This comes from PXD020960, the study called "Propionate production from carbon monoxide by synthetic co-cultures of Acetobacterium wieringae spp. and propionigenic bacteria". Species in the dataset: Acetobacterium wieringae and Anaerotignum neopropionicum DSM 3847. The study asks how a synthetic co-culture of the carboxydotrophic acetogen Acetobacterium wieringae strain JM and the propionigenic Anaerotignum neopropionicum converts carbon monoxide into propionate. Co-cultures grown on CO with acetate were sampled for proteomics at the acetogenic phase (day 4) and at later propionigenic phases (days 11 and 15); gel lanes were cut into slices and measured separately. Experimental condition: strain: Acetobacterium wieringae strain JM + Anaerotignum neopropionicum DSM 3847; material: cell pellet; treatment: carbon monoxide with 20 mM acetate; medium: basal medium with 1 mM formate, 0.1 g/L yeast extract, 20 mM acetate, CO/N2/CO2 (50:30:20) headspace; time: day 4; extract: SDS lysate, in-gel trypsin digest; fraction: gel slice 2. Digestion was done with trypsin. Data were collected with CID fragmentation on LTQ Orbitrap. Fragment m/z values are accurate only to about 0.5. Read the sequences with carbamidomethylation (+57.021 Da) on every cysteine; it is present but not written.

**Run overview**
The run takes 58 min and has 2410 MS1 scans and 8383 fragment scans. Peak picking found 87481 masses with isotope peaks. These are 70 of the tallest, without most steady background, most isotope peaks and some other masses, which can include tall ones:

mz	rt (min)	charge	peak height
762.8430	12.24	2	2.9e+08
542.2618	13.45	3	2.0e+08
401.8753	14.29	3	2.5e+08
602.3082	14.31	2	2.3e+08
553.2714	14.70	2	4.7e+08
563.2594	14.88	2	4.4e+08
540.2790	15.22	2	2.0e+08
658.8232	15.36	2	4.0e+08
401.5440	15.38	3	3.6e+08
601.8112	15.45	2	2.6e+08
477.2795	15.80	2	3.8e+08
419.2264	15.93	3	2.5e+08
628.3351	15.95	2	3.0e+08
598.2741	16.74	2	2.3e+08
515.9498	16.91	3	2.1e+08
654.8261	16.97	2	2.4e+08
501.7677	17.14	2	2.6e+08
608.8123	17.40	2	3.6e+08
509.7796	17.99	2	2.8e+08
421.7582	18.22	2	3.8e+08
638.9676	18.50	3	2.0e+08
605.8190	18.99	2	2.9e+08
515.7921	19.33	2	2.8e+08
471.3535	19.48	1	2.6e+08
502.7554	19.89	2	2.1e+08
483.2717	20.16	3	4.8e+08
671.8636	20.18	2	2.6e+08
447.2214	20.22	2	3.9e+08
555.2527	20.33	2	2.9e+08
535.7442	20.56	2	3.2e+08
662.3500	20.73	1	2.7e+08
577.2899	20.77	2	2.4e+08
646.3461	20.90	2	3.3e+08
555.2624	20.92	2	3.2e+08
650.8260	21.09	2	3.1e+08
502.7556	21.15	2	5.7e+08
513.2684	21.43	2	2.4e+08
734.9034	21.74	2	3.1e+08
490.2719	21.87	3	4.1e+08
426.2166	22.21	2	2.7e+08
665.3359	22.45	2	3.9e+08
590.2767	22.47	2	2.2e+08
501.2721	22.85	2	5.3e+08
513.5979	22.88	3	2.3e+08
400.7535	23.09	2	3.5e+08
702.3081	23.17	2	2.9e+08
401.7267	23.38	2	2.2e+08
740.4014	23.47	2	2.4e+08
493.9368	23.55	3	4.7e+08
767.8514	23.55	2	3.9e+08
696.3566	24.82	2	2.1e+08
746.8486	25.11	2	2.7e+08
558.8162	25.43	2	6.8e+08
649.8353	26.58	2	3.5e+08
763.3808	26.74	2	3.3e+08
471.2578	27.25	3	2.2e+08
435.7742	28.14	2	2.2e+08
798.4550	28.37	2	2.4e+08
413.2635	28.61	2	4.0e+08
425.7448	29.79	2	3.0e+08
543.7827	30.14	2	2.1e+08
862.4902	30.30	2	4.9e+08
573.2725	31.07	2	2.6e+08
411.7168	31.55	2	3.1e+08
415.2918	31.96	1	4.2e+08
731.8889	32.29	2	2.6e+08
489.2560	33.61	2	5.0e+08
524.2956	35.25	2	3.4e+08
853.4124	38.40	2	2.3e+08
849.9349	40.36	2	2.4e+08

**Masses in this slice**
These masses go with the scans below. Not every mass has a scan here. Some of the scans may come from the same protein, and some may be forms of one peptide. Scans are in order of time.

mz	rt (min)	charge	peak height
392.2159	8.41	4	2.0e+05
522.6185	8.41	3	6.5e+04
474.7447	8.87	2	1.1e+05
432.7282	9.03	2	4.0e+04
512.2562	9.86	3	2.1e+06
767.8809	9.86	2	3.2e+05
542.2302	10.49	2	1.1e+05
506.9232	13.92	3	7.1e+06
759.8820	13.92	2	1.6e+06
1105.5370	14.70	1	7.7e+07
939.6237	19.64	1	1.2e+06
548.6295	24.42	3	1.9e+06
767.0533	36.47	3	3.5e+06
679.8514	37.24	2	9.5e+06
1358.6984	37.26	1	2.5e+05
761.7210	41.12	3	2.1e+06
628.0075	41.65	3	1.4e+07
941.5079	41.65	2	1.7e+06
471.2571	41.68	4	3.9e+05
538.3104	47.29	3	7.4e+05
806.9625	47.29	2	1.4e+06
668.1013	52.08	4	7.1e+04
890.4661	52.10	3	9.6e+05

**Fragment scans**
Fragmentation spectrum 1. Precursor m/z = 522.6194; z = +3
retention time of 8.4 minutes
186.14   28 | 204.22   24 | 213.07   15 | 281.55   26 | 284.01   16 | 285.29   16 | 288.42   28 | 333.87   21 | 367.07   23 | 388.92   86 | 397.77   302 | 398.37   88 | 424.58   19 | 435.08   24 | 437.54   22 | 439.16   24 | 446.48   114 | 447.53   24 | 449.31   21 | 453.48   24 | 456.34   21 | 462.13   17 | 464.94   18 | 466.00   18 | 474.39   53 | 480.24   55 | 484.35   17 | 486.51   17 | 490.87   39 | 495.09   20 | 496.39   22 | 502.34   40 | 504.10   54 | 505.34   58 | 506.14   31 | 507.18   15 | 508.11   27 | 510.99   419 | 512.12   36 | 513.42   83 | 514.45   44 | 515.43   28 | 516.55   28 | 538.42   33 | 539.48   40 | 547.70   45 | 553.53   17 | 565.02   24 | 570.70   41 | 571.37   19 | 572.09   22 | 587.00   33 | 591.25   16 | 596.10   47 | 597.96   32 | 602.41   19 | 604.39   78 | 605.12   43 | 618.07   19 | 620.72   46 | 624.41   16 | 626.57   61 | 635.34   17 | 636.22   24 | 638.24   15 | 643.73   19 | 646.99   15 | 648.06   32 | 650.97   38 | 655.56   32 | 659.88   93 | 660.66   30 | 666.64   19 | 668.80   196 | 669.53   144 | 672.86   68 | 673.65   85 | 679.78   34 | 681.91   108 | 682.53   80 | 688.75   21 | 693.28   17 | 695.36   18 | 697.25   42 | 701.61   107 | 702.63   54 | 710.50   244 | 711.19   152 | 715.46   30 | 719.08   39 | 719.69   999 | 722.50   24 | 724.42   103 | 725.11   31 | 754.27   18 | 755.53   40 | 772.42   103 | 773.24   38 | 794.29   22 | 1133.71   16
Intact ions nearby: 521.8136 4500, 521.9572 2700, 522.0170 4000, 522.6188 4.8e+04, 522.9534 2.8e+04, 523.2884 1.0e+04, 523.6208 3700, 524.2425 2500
Identified fragments:
mz,ion
204.22,y2 +GK
397.77,y7^2
668.80,y12^2
446.48,y12^3
719.69,y13^2 +T
772.42,b7
681.91,b12^2
186.14,y2-H2O
388.92,y7-H2O^2
659.88,y12-H2O^2
701.61,b13-H2O^2
710.50,b13^2 or y13-H2O^2
773.24,b7 isotope
Peptide call: KTENGIEVRPTHGK [almost certain]
Protein: Molybdopterin molybdenumtransferase (FXB42_00235, A0A5D0WVE9)

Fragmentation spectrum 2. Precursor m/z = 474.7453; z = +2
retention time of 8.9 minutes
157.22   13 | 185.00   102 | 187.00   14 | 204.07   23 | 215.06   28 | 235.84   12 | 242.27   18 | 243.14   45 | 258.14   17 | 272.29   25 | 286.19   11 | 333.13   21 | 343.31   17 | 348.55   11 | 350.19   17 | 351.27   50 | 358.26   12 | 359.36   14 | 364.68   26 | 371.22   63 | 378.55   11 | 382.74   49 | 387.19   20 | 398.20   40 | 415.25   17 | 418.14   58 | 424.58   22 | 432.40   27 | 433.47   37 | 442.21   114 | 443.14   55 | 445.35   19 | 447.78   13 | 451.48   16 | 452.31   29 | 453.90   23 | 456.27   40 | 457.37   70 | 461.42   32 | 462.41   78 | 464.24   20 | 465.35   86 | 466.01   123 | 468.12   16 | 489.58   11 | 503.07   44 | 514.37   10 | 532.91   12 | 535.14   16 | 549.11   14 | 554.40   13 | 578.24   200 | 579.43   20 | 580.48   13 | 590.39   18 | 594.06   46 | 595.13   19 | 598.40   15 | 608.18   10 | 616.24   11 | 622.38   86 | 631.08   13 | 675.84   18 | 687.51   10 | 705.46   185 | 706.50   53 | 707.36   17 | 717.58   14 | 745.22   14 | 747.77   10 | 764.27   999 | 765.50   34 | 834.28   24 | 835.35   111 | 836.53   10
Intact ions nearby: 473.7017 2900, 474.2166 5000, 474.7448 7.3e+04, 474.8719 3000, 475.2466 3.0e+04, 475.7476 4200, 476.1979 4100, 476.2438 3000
Identified fragments:
mz,ion
204.07,y2 +GK
351.27,y3 +M[Oxidation]
578.24,y5 +VQ
764.27,y7 +GE
382.74,y7^2
835.35,y8 +A
418.14,y8^2
185.00,b2 +IA
371.22,b4 +GE
333.13,y3-H2O
452.31,b5-H2O
442.21,a5
466.01,precursor-H2O^2
579.43,y5 isotope
836.53,y8 isotope
Peptide call: IAGEVQM[Oxidation]GK [almost certain]
Protein: Molybdopterin molybdenumtransferase (FXB42_00235, A0A5D0WVE9)

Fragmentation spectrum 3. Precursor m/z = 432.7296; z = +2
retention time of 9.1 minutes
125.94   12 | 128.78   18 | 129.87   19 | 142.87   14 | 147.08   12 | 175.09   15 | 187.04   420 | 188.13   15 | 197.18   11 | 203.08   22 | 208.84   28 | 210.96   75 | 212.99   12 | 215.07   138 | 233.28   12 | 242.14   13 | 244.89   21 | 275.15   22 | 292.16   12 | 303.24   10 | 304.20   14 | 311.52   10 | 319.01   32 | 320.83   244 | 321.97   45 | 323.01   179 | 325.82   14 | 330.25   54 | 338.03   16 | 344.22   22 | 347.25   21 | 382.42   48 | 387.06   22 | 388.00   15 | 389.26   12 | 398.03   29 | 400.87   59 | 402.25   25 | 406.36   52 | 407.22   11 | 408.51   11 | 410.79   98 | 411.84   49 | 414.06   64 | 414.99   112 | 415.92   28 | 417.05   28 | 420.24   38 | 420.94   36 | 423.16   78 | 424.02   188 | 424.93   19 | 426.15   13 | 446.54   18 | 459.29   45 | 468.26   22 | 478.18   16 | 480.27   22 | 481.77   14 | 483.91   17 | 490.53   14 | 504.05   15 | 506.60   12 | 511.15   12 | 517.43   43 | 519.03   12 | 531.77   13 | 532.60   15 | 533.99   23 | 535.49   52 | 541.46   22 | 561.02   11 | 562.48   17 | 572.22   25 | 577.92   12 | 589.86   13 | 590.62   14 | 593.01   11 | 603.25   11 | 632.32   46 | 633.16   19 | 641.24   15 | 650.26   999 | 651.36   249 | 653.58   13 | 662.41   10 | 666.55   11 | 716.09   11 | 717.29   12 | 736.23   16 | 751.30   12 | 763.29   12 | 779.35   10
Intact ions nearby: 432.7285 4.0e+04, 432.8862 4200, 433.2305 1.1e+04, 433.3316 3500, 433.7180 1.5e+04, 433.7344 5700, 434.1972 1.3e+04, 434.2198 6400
Identified fragments:
mz,ion
275.15,y2 +KK
406.36,y3 +M
535.49,y4 +E
650.26,y5 +D
382.42,y6^2 +I
215.07,b2 +TI
330.25,b3 +D
459.29,b4 +E
517.43,y4-H2O
632.32,y5-H2O
572.22,b5-H2O
187.04,a2
424.02,precursor-H2O^2
407.22,y3 isotope
633.16,y5-H2O isotope
651.36,y5 isotope
Peptide call: TIDEMKK [almost certain]
Protein: Molybdopterin molybdenumtransferase (FXB42_00235, A0A5D0WVE9)

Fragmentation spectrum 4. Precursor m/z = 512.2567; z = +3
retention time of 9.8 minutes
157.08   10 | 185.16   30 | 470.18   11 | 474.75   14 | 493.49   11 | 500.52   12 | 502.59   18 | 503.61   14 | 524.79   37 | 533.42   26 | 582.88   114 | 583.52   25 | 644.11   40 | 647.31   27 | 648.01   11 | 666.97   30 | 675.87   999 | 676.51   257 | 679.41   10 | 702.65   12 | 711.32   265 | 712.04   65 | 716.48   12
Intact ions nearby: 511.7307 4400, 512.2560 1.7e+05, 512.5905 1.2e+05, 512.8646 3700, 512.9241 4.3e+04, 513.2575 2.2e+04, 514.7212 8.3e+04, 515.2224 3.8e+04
Relative to scan 2, this peptide measures about 586.27 Da heavier. The peaks in common include scan 2's b2. Moved by the same mass, divided by the ion's charge: scan 2's y7^2 to 675.87 (y12^2 here), y8^2 to 711.32 (y13^2 here).
Identified fragments:
mz,ion
533.42,y9^2
582.88,y10^2 +V
647.31,y11^2 +E
675.87,y12^2 +G
711.32,y13^2 +A
185.16,b2 +IA
666.97,y12-H2O^2
Peptide call: IAGEVQM[Oxidation]GKETAER [highly likely]
Protein: Molybdopterin molybdenumtransferase (FXB42_00235, A0A5D0WVE9)

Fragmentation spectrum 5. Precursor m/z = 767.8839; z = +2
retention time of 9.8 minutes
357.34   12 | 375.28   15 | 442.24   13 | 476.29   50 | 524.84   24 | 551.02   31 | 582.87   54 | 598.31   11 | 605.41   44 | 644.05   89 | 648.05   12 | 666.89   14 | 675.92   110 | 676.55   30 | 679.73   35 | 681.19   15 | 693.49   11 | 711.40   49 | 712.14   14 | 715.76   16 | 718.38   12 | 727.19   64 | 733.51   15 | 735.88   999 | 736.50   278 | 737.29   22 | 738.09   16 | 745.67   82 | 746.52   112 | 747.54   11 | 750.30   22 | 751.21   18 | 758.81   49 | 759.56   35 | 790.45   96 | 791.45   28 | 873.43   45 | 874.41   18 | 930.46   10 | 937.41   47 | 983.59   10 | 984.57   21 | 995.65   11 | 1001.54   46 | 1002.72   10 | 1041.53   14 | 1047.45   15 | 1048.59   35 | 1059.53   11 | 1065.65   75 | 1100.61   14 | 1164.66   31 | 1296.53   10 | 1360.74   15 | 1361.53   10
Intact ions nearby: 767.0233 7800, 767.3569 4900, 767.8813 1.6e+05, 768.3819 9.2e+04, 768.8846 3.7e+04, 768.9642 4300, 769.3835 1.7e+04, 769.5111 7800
Same neutral mass as scan 4, in a different charge state and at about the same time. The peaks in common include scan 4's y10^2, y12^2 and y13^2.
Identified fragments:
mz,ion
375.28,y3 +AER
476.29,y4 +T
605.41,y5 +E
790.45,y7 +GK
937.41,y8 +M[Oxidation]
1065.65,y9 +Q
1164.66,y10 +V
582.87,y10^2
675.92,y12^2 +GE
711.40,y13^2 +A
1360.74,b13
1048.59,y9-NH3
791.45,y7 isotope
Peptide call: IAGEVQM[Oxidation]GKETAER [almost certain]
Protein: Molybdopterin molybdenumtransferase (FXB42_00235, A0A5D0WVE9)

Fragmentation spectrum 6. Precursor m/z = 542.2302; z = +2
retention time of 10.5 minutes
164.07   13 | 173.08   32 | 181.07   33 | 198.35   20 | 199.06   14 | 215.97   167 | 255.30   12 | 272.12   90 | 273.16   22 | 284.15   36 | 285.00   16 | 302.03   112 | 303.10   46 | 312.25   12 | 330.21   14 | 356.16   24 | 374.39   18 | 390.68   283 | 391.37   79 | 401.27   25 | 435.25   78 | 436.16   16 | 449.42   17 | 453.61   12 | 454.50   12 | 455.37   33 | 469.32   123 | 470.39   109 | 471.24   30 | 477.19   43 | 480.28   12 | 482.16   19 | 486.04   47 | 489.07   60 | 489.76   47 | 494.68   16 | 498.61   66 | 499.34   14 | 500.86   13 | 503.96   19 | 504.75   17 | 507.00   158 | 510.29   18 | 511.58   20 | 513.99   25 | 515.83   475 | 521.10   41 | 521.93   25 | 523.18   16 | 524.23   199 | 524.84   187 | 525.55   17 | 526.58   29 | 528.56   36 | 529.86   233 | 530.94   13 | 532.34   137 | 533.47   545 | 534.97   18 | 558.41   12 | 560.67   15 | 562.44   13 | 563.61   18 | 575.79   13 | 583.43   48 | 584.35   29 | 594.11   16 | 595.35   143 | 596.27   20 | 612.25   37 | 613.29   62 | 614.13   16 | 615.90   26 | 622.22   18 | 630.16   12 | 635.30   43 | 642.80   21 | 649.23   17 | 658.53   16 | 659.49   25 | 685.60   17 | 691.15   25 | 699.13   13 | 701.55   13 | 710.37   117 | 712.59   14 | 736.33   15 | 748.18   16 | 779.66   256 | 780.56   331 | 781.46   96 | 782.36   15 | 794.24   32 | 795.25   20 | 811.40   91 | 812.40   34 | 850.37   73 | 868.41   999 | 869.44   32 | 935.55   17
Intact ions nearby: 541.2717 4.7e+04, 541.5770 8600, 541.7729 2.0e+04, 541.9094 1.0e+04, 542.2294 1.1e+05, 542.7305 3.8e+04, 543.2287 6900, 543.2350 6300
Identified fragments:
mz,ion
272.12,y2 +PR
435.25,y3 +Y
595.35,y4 +C
710.37,y5 +D
811.40,y6 +T
868.41,y7 +G
273.16,b3 +SQG
850.37,y7-H2O
356.16,b4-H2O
533.47,precursor-H2O^2
436.16,y3 isotope
596.27,y4 isotope
869.44,y7 isotope
Peptide call: SQGTDCYPR [almost certain]
Protein: Homocysteine biosynthesis protein (FXB42_07400, A0A5D0WPP2)

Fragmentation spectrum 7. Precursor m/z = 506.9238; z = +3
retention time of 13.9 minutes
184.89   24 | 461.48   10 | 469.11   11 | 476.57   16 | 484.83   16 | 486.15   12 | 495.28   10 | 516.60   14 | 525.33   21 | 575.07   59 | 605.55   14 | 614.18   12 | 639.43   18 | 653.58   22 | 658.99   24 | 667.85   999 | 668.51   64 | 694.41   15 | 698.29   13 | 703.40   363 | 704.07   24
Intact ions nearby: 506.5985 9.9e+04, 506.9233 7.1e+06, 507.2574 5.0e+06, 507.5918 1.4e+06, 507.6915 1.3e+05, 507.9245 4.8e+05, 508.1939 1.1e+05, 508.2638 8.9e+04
Against scan 4, this peptide measures about 16.00 Da lighter. Moved by the same mass, divided by the ion's charge: scan 4's y9^2 to 525.33, y10^2 to 575.07, y12^2 to 667.85, y13^2 to 703.40.
Identified fragments:
mz,ion
525.33,y9^2
575.07,y10^2 +V
667.85,y12^2 +GE
703.40,y13^2 +A
658.99,y12-H2O^2
Peptide call: IAGEVQMGKETAER [almost certain]
Protein: Molybdopterin molybdenumtransferase (FXB42_00235, A0A5D0WVE9)

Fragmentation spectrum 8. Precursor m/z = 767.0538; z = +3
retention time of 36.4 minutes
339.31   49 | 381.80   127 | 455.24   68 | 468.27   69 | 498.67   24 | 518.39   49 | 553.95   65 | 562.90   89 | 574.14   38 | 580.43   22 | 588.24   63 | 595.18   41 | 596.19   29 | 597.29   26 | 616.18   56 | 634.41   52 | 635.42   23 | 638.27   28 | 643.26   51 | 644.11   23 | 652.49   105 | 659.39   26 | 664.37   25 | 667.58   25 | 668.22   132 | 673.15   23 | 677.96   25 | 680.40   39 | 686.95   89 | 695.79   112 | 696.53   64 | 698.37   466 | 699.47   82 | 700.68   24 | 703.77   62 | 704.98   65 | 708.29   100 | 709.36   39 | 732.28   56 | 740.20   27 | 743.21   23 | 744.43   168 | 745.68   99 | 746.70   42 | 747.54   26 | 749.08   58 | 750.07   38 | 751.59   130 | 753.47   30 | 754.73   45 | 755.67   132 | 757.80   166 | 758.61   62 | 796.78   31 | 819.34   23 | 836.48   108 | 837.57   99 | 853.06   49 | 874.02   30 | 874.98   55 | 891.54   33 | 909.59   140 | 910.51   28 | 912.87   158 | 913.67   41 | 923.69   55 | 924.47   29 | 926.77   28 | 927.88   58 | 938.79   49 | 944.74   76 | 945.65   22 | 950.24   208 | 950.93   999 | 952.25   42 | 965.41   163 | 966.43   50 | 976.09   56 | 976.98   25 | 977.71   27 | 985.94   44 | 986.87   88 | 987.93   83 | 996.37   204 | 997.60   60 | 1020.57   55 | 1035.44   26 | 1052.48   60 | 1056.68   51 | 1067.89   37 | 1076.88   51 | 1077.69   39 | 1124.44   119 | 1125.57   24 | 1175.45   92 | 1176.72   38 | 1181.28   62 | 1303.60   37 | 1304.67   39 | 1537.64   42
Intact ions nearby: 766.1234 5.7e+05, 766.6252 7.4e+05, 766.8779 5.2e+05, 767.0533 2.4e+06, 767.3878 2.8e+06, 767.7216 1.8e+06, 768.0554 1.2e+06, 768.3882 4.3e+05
Identified fragments:
mz,ion
381.80,y7^2
996.37,y9 +SF
1124.44,y10 +Q
562.90,y10^2
668.22,y12^2 +PI
732.28,y13^2 +E
853.06,y15^2 +LQ
595.18,b5
708.29,b6 +L
836.48,b7 +Q
965.41,b8 +E
1175.45,b10 +PI
588.24,b10^2
1303.60,b11 +Q
652.49,b11^2
695.79,b12^2 +S
1537.64,b13 +F
1020.57,b18^2
819.34,b7-NH3
686.95,b12-H2O^2
709.36,b6 isotope
966.43,b8 isotope
1125.57,y10 isotope
Peptide call: KGDFFLQEPIQSFPM[Oxidation]GNSLK [almost certain]
Protein: Homocysteine biosynthesis protein (FXB42_07400, A0A5D0WPP2)

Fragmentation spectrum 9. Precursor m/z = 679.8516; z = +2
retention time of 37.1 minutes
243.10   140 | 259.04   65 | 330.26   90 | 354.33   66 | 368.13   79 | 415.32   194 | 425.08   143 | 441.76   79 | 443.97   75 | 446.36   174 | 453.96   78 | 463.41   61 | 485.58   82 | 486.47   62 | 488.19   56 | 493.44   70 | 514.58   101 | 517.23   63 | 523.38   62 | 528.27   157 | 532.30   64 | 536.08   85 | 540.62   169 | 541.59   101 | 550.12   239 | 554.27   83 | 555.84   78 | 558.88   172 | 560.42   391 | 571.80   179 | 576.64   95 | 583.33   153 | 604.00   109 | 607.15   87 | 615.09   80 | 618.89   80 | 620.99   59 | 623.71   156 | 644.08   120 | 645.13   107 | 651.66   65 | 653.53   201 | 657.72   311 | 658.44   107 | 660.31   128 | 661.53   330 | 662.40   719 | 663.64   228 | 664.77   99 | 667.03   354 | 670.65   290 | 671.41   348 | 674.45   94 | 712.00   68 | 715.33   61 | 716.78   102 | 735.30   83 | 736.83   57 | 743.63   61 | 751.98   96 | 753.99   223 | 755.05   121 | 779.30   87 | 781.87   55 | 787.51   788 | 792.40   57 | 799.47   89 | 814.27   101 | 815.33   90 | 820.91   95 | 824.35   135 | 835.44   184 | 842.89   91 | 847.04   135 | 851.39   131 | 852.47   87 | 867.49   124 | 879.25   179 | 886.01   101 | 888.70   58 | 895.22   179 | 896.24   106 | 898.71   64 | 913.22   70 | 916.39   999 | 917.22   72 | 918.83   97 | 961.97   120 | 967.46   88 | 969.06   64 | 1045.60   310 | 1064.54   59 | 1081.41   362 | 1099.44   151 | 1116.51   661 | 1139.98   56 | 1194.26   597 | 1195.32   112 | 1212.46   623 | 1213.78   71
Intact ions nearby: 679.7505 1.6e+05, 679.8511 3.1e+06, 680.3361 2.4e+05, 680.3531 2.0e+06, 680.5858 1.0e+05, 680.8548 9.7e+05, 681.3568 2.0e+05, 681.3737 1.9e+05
Identified fragments:
mz,ion
446.36,y3 +WIK
560.42,y4 +N
674.45,y5 +N
787.51,y6 +L
916.39,y7 +E
1045.60,y8 +E
523.38,y8^2
1116.51,y9 +A
558.88,y9^2
243.10,b2 +EI
799.47,b7
1099.44,b9 +NW
1212.46,b10 +I
425.08,b4-H2O
554.27,b5-H2O
1081.41,b9-H2O
415.32,a4
917.22,y7 isotope
Peptide call: EIAEELNNWIK [almost certain]
Protein: Homocysteine biosynthesis protein (FXB42_07400, A0A5D0WPP2)

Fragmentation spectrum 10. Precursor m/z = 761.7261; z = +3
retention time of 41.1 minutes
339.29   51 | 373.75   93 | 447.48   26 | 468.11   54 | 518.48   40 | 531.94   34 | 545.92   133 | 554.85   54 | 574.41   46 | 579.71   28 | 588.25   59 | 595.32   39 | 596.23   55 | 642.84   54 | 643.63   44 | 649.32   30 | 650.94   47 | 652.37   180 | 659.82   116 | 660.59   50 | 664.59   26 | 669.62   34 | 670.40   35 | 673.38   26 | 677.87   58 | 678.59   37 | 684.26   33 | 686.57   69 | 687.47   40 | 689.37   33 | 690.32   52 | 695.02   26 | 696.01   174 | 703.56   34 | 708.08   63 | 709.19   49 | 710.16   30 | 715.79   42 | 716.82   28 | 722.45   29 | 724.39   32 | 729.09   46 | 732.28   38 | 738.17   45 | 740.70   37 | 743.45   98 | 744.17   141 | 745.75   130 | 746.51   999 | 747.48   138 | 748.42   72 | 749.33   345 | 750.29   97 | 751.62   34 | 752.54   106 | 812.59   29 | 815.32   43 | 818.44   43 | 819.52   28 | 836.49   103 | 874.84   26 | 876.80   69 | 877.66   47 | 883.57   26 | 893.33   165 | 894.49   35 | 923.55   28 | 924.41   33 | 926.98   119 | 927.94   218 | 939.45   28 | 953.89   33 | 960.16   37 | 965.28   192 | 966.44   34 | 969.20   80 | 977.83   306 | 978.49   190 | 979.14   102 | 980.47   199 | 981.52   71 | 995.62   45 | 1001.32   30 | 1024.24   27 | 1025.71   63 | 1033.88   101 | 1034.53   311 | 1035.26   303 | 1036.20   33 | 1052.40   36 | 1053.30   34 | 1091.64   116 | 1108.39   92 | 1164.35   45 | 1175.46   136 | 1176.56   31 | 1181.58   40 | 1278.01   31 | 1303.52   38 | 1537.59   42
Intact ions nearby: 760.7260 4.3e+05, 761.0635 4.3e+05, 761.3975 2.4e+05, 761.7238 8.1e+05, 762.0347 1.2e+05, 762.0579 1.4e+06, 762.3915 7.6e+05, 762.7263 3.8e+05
Relative to scan 8, this peptide measures about 15.98 Da lighter. Recurring here: scan 8's b5, b8, b10, b10^2, b11, b11^2, b12^2 and b13. Shifted by that mass, divided by the ion's charge: scan 8's y7^2 to 373.75, y9 to 980.47, y10 to 1108.39, y10^2 to 554.85, y12^2 to 659.82.
Identified fragments:
mz,ion
649.32,y6
746.51,y7 +P
373.75,y7^2
893.33,y8 +F
980.47,y9 +S
1108.39,y10 +Q
554.85,y10^2
659.82,y12^2 +PI
724.39,y13^2 +E
595.32,b5
965.28,b8 +LQE
1175.46,b10 +PI
588.25,b10^2
1303.52,b11 +Q
652.37,b11^2
696.01,b12^2 +S
1537.59,b13 +F
969.20,b17^2
545.92,y10-H2O^2
690.32,b6-H2O
1034.53,a9
747.48,y7 isotope
894.49,y8 isotope
966.44,b8 isotope
981.52,y9 isotope
1176.56,b10 isotope
Peptide call: KGDFFLQEPIQSFPMGNSLK [almost certain]
Protein: Homocysteine biosynthesis protein (FXB42_07400, A0A5D0WPP2)

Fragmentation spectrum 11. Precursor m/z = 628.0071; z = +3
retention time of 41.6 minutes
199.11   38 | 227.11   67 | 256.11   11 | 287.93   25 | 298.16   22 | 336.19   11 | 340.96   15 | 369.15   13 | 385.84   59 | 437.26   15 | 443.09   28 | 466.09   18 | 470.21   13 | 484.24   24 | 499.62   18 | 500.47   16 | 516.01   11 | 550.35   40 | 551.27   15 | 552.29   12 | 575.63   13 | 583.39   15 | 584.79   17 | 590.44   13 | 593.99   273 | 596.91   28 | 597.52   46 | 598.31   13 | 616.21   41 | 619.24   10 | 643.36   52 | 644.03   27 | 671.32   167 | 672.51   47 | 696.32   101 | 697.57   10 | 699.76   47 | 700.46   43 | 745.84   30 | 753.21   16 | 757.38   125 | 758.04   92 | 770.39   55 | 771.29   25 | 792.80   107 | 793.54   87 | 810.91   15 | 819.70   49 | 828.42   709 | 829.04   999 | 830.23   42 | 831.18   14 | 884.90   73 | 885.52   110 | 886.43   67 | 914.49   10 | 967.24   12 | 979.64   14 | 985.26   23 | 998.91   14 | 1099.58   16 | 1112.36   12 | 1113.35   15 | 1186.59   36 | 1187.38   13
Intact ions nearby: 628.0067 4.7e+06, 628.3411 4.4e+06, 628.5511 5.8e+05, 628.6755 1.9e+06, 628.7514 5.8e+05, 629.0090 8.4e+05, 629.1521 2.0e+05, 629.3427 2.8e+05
Identified fragments:
mz,ion
287.93,y4^2
671.32,y5 +P
770.39,y6 +V
385.84,y6^2
885.52,y7 +D
550.35,y9^2 +TI
1186.59,y10 +S
593.99,y10^2
643.36,y11^2 +V
699.76,y12^2 +L
757.38,y13^2 +D
792.80,y14^2 +A
828.42,y15^2 +A
884.90,y16^2 +L
227.11,b2 +IL
298.16,b3 +A
484.24,b5 +AD
696.32,b7 +LV
199.11,a2
672.51,y5 isotope
771.29,y6 isotope
886.43,y7 isotope
Peptide call: ILAADLVSTIDVPHFDR [almost certain]
Protein: Molybdopterin molybdenumtransferase (FXB42_00235, A0A5D0WVE9)

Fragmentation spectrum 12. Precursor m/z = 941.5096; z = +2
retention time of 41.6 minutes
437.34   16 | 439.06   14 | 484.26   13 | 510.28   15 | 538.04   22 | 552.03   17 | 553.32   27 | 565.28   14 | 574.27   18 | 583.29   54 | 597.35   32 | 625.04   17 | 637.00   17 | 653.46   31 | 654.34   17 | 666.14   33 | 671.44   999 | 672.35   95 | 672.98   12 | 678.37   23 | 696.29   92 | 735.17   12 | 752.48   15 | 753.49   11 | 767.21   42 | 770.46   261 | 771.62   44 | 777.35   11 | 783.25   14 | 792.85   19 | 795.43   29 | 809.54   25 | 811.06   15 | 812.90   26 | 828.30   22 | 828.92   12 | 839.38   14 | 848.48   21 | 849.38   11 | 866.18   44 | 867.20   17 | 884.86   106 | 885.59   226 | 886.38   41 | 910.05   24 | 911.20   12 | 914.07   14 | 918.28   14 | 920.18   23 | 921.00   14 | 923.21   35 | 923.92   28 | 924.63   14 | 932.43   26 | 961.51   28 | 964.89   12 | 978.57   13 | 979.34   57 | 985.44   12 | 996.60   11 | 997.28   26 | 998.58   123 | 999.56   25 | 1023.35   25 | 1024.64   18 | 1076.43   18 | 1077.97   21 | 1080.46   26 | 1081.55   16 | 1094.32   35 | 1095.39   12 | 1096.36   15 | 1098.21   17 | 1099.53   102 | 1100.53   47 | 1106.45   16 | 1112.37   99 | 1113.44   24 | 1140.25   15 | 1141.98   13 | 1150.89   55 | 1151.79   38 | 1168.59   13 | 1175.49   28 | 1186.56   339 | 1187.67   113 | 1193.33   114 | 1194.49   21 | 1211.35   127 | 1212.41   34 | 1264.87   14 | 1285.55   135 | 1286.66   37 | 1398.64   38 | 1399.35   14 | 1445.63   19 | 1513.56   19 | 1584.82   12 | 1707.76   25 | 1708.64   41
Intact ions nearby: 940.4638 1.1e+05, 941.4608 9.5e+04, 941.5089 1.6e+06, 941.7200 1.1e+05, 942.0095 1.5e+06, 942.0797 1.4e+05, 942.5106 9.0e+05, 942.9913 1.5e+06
Same neutral mass as scan 11, in a different charge state and at about the same time. The peaks in common include scan 11's b7, y5, y6, y7, y10 and y16^2.
Identified fragments:
mz,ion
671.44,y5
770.46,y6 +V
885.59,y7 +D
998.58,y8 +I
1099.53,y9 +T
1186.56,y10 +S
1285.55,y11 +V
1398.64,y12 +L
884.86,y16^2
597.35,b6
696.29,b7 +V
1112.37,b11
1707.76,b16
678.37,b7-H2O
932.43,precursor-H2O^2
672.35,y5 isotope
771.62,y6 isotope
999.56,y8 isotope
1100.53,y9 isotope
1113.44,b11 isotope
1187.67,y10 isotope
1286.66,y11 isotope
Peptide call: ILAADLVSTIDVPHFDR [almost certain]
Protein: Molybdopterin molybdenumtransferase (FXB42_00235, A0A5D0WVE9)

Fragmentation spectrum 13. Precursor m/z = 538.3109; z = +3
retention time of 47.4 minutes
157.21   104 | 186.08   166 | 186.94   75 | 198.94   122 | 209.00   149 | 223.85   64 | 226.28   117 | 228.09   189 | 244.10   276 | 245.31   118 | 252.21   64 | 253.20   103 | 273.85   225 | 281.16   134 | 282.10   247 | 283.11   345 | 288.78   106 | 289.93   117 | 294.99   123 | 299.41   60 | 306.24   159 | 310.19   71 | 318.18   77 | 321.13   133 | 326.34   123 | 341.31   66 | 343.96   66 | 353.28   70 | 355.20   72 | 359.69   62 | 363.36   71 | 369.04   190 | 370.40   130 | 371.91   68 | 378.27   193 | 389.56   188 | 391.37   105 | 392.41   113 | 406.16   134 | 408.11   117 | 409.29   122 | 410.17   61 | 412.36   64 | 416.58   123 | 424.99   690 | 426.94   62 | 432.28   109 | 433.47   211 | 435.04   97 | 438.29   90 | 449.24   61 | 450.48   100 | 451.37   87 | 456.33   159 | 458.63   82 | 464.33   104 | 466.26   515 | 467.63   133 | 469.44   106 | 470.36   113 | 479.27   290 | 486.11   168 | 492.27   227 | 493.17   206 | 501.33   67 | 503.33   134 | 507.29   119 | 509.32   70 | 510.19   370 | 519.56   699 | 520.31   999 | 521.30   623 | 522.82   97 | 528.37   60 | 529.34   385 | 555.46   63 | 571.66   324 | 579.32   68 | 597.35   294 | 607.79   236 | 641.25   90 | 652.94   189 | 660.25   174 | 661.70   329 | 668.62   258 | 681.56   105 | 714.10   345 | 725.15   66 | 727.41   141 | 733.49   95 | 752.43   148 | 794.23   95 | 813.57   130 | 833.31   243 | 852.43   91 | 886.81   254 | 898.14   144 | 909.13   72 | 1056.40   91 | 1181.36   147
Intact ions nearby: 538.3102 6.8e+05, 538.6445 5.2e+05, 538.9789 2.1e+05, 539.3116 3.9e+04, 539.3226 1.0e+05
Identified fragments:
mz,ion
529.34,y5
479.27,y9^2
579.32,y11^2 +VT
714.10,y14^2 +AVV
456.33,b5
555.46,b6 +V
727.41,b8 +TA
341.31,y3-H2O
438.29,b5-H2O
355.20,b8-H2O^2
Peptide call: GEAVVVTAEEVIGIVK [highly likely]
Protein: Homocysteine biosynthesis protein (FXB42_07400, A0A5D0WPP2)

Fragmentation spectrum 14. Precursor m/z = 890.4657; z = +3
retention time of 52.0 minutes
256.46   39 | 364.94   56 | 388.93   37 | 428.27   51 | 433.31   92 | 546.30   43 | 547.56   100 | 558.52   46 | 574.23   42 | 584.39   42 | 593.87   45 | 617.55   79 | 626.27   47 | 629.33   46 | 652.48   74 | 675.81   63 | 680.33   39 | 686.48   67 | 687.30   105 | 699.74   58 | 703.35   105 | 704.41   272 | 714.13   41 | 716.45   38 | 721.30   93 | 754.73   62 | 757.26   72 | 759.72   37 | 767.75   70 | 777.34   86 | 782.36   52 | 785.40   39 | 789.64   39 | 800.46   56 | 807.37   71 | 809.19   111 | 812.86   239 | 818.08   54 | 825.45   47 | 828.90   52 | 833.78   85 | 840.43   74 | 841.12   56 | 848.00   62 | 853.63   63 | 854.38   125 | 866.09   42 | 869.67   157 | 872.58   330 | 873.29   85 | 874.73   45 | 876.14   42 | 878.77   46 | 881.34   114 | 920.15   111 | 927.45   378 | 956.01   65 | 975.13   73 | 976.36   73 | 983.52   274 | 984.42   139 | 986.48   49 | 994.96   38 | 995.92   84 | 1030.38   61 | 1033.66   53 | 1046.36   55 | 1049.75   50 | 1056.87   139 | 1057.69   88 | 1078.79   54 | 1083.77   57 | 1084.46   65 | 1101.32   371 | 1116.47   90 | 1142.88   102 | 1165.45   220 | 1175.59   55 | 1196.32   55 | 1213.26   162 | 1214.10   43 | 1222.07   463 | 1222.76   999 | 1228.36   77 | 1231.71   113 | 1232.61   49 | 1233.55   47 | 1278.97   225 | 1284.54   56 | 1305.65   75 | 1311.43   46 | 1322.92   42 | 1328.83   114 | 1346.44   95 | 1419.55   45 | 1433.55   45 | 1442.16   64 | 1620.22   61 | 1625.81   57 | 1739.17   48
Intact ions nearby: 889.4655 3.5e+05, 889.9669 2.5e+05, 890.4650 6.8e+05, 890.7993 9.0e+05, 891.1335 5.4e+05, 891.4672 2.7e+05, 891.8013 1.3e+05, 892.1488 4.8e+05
Identified fragments:
mz,ion
626.27,y6
854.38,y8 +DL
812.86,y15^2
869.67,y16^2 +I
927.45,y17^2 +D
983.52,y18^2 +I
1165.45,y21^2 +ESF
1222.07,y22^2 +N
1278.97,y23^2 +I
704.41,b6
1116.47,b10
1213.26,y22-H2O^2
809.19,y22-H2O^3
687.30,b6-NH3
800.46,b7-NH3
721.30,y13^2 or y7-H2O
777.34,y14^2 or y21^3
1056.87,y19^2 or b19-H2O^2
Peptide call: IINESFIDIALENETIDLSHGLGR [almost certain]
Protein: Molybdopterin molybdenumtransferase (FXB42_00235, A0A5D0WVE9)

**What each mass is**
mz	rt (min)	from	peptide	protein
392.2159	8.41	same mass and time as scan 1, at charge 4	KTENGIEVRPTHGK	Molybdopterin molybdenumtransferase (A0A5D0WVE9)
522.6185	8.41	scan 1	KTENGIEVRPTHGK	Molybdopterin molybdenumtransferase (A0A5D0WVE9)
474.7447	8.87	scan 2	IAGEVQM[Oxidation]GK	Molybdopterin molybdenumtransferase (A0A5D0WVE9)
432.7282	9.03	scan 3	TIDEMKK	Molybdopterin molybdenumtransferase (A0A5D0WVE9)
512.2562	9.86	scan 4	IAGEVQM[Oxidation]GKETAER	Molybdopterin molybdenumtransferase (A0A5D0WVE9)
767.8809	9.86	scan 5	IAGEVQM[Oxidation]GKETAER	Molybdopterin molybdenumtransferase (A0A5D0WVE9)
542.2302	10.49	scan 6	SQGTDCYPR	Homocysteine biosynthesis protein (A0A5D0WPP2)
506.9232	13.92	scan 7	IAGEVQMGKETAER	Molybdopterin molybdenumtransferase (A0A5D0WVE9)
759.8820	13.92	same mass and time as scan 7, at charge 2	IAGEVQMGKETAER	Molybdopterin molybdenumtransferase (A0A5D0WVE9)
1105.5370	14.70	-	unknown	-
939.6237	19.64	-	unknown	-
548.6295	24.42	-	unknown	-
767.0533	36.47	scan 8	KGDFFLQEPIQSFPM[Oxidation]GNSLK	Homocysteine biosynthesis protein (A0A5D0WPP2)
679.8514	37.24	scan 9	EIAEELNNWIK	Homocysteine biosynthesis protein (A0A5D0WPP2)
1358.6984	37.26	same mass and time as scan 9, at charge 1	EIAEELNNWIK	Homocysteine biosynthesis protein (A0A5D0WPP2)
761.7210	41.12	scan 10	KGDFFLQEPIQSFPMGNSLK	Homocysteine biosynthesis protein (A0A5D0WPP2)
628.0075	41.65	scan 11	ILAADLVSTIDVPHFDR	Molybdopterin molybdenumtransferase (A0A5D0WVE9)
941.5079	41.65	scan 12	ILAADLVSTIDVPHFDR	Molybdopterin molybdenumtransferase (A0A5D0WVE9)
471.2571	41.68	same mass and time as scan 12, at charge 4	ILAADLVSTIDVPHFDR	Molybdopterin molybdenumtransferase (A0A5D0WVE9)
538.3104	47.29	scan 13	GEAVVVTAEEVIGIVK	Homocysteine biosynthesis protein (A0A5D0WPP2)
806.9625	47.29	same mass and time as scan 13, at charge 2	GEAVVVTAEEVIGIVK	Homocysteine biosynthesis protein (A0A5D0WPP2)
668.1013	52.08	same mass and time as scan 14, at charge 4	IINESFIDIALENETIDLSHGLGR	Molybdopterin molybdenumtransferase (A0A5D0WVE9)
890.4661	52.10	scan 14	IINESFIDIALENETIDLSHGLGR	Molybdopterin molybdenumtransferase (A0A5D0WVE9)

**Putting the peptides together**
- Scans 1, 2, 3, 4, 5, 7, 11, 12 and 14: 6 peptides of Molybdopterin molybdenumtransferase (FXB42_00235, A0A5D0WVE9). These scans cover residues 18-65, 91-104 and 370-383 of its 417 residues.
- Scans 6, 8, 9, 10 and 13: 4 peptides of Homocysteine biosynthesis protein (FXB42_07400, A0A5D0WPP2). These scans cover residues 15-30, 125-133 and 348-378 of its 388 residues.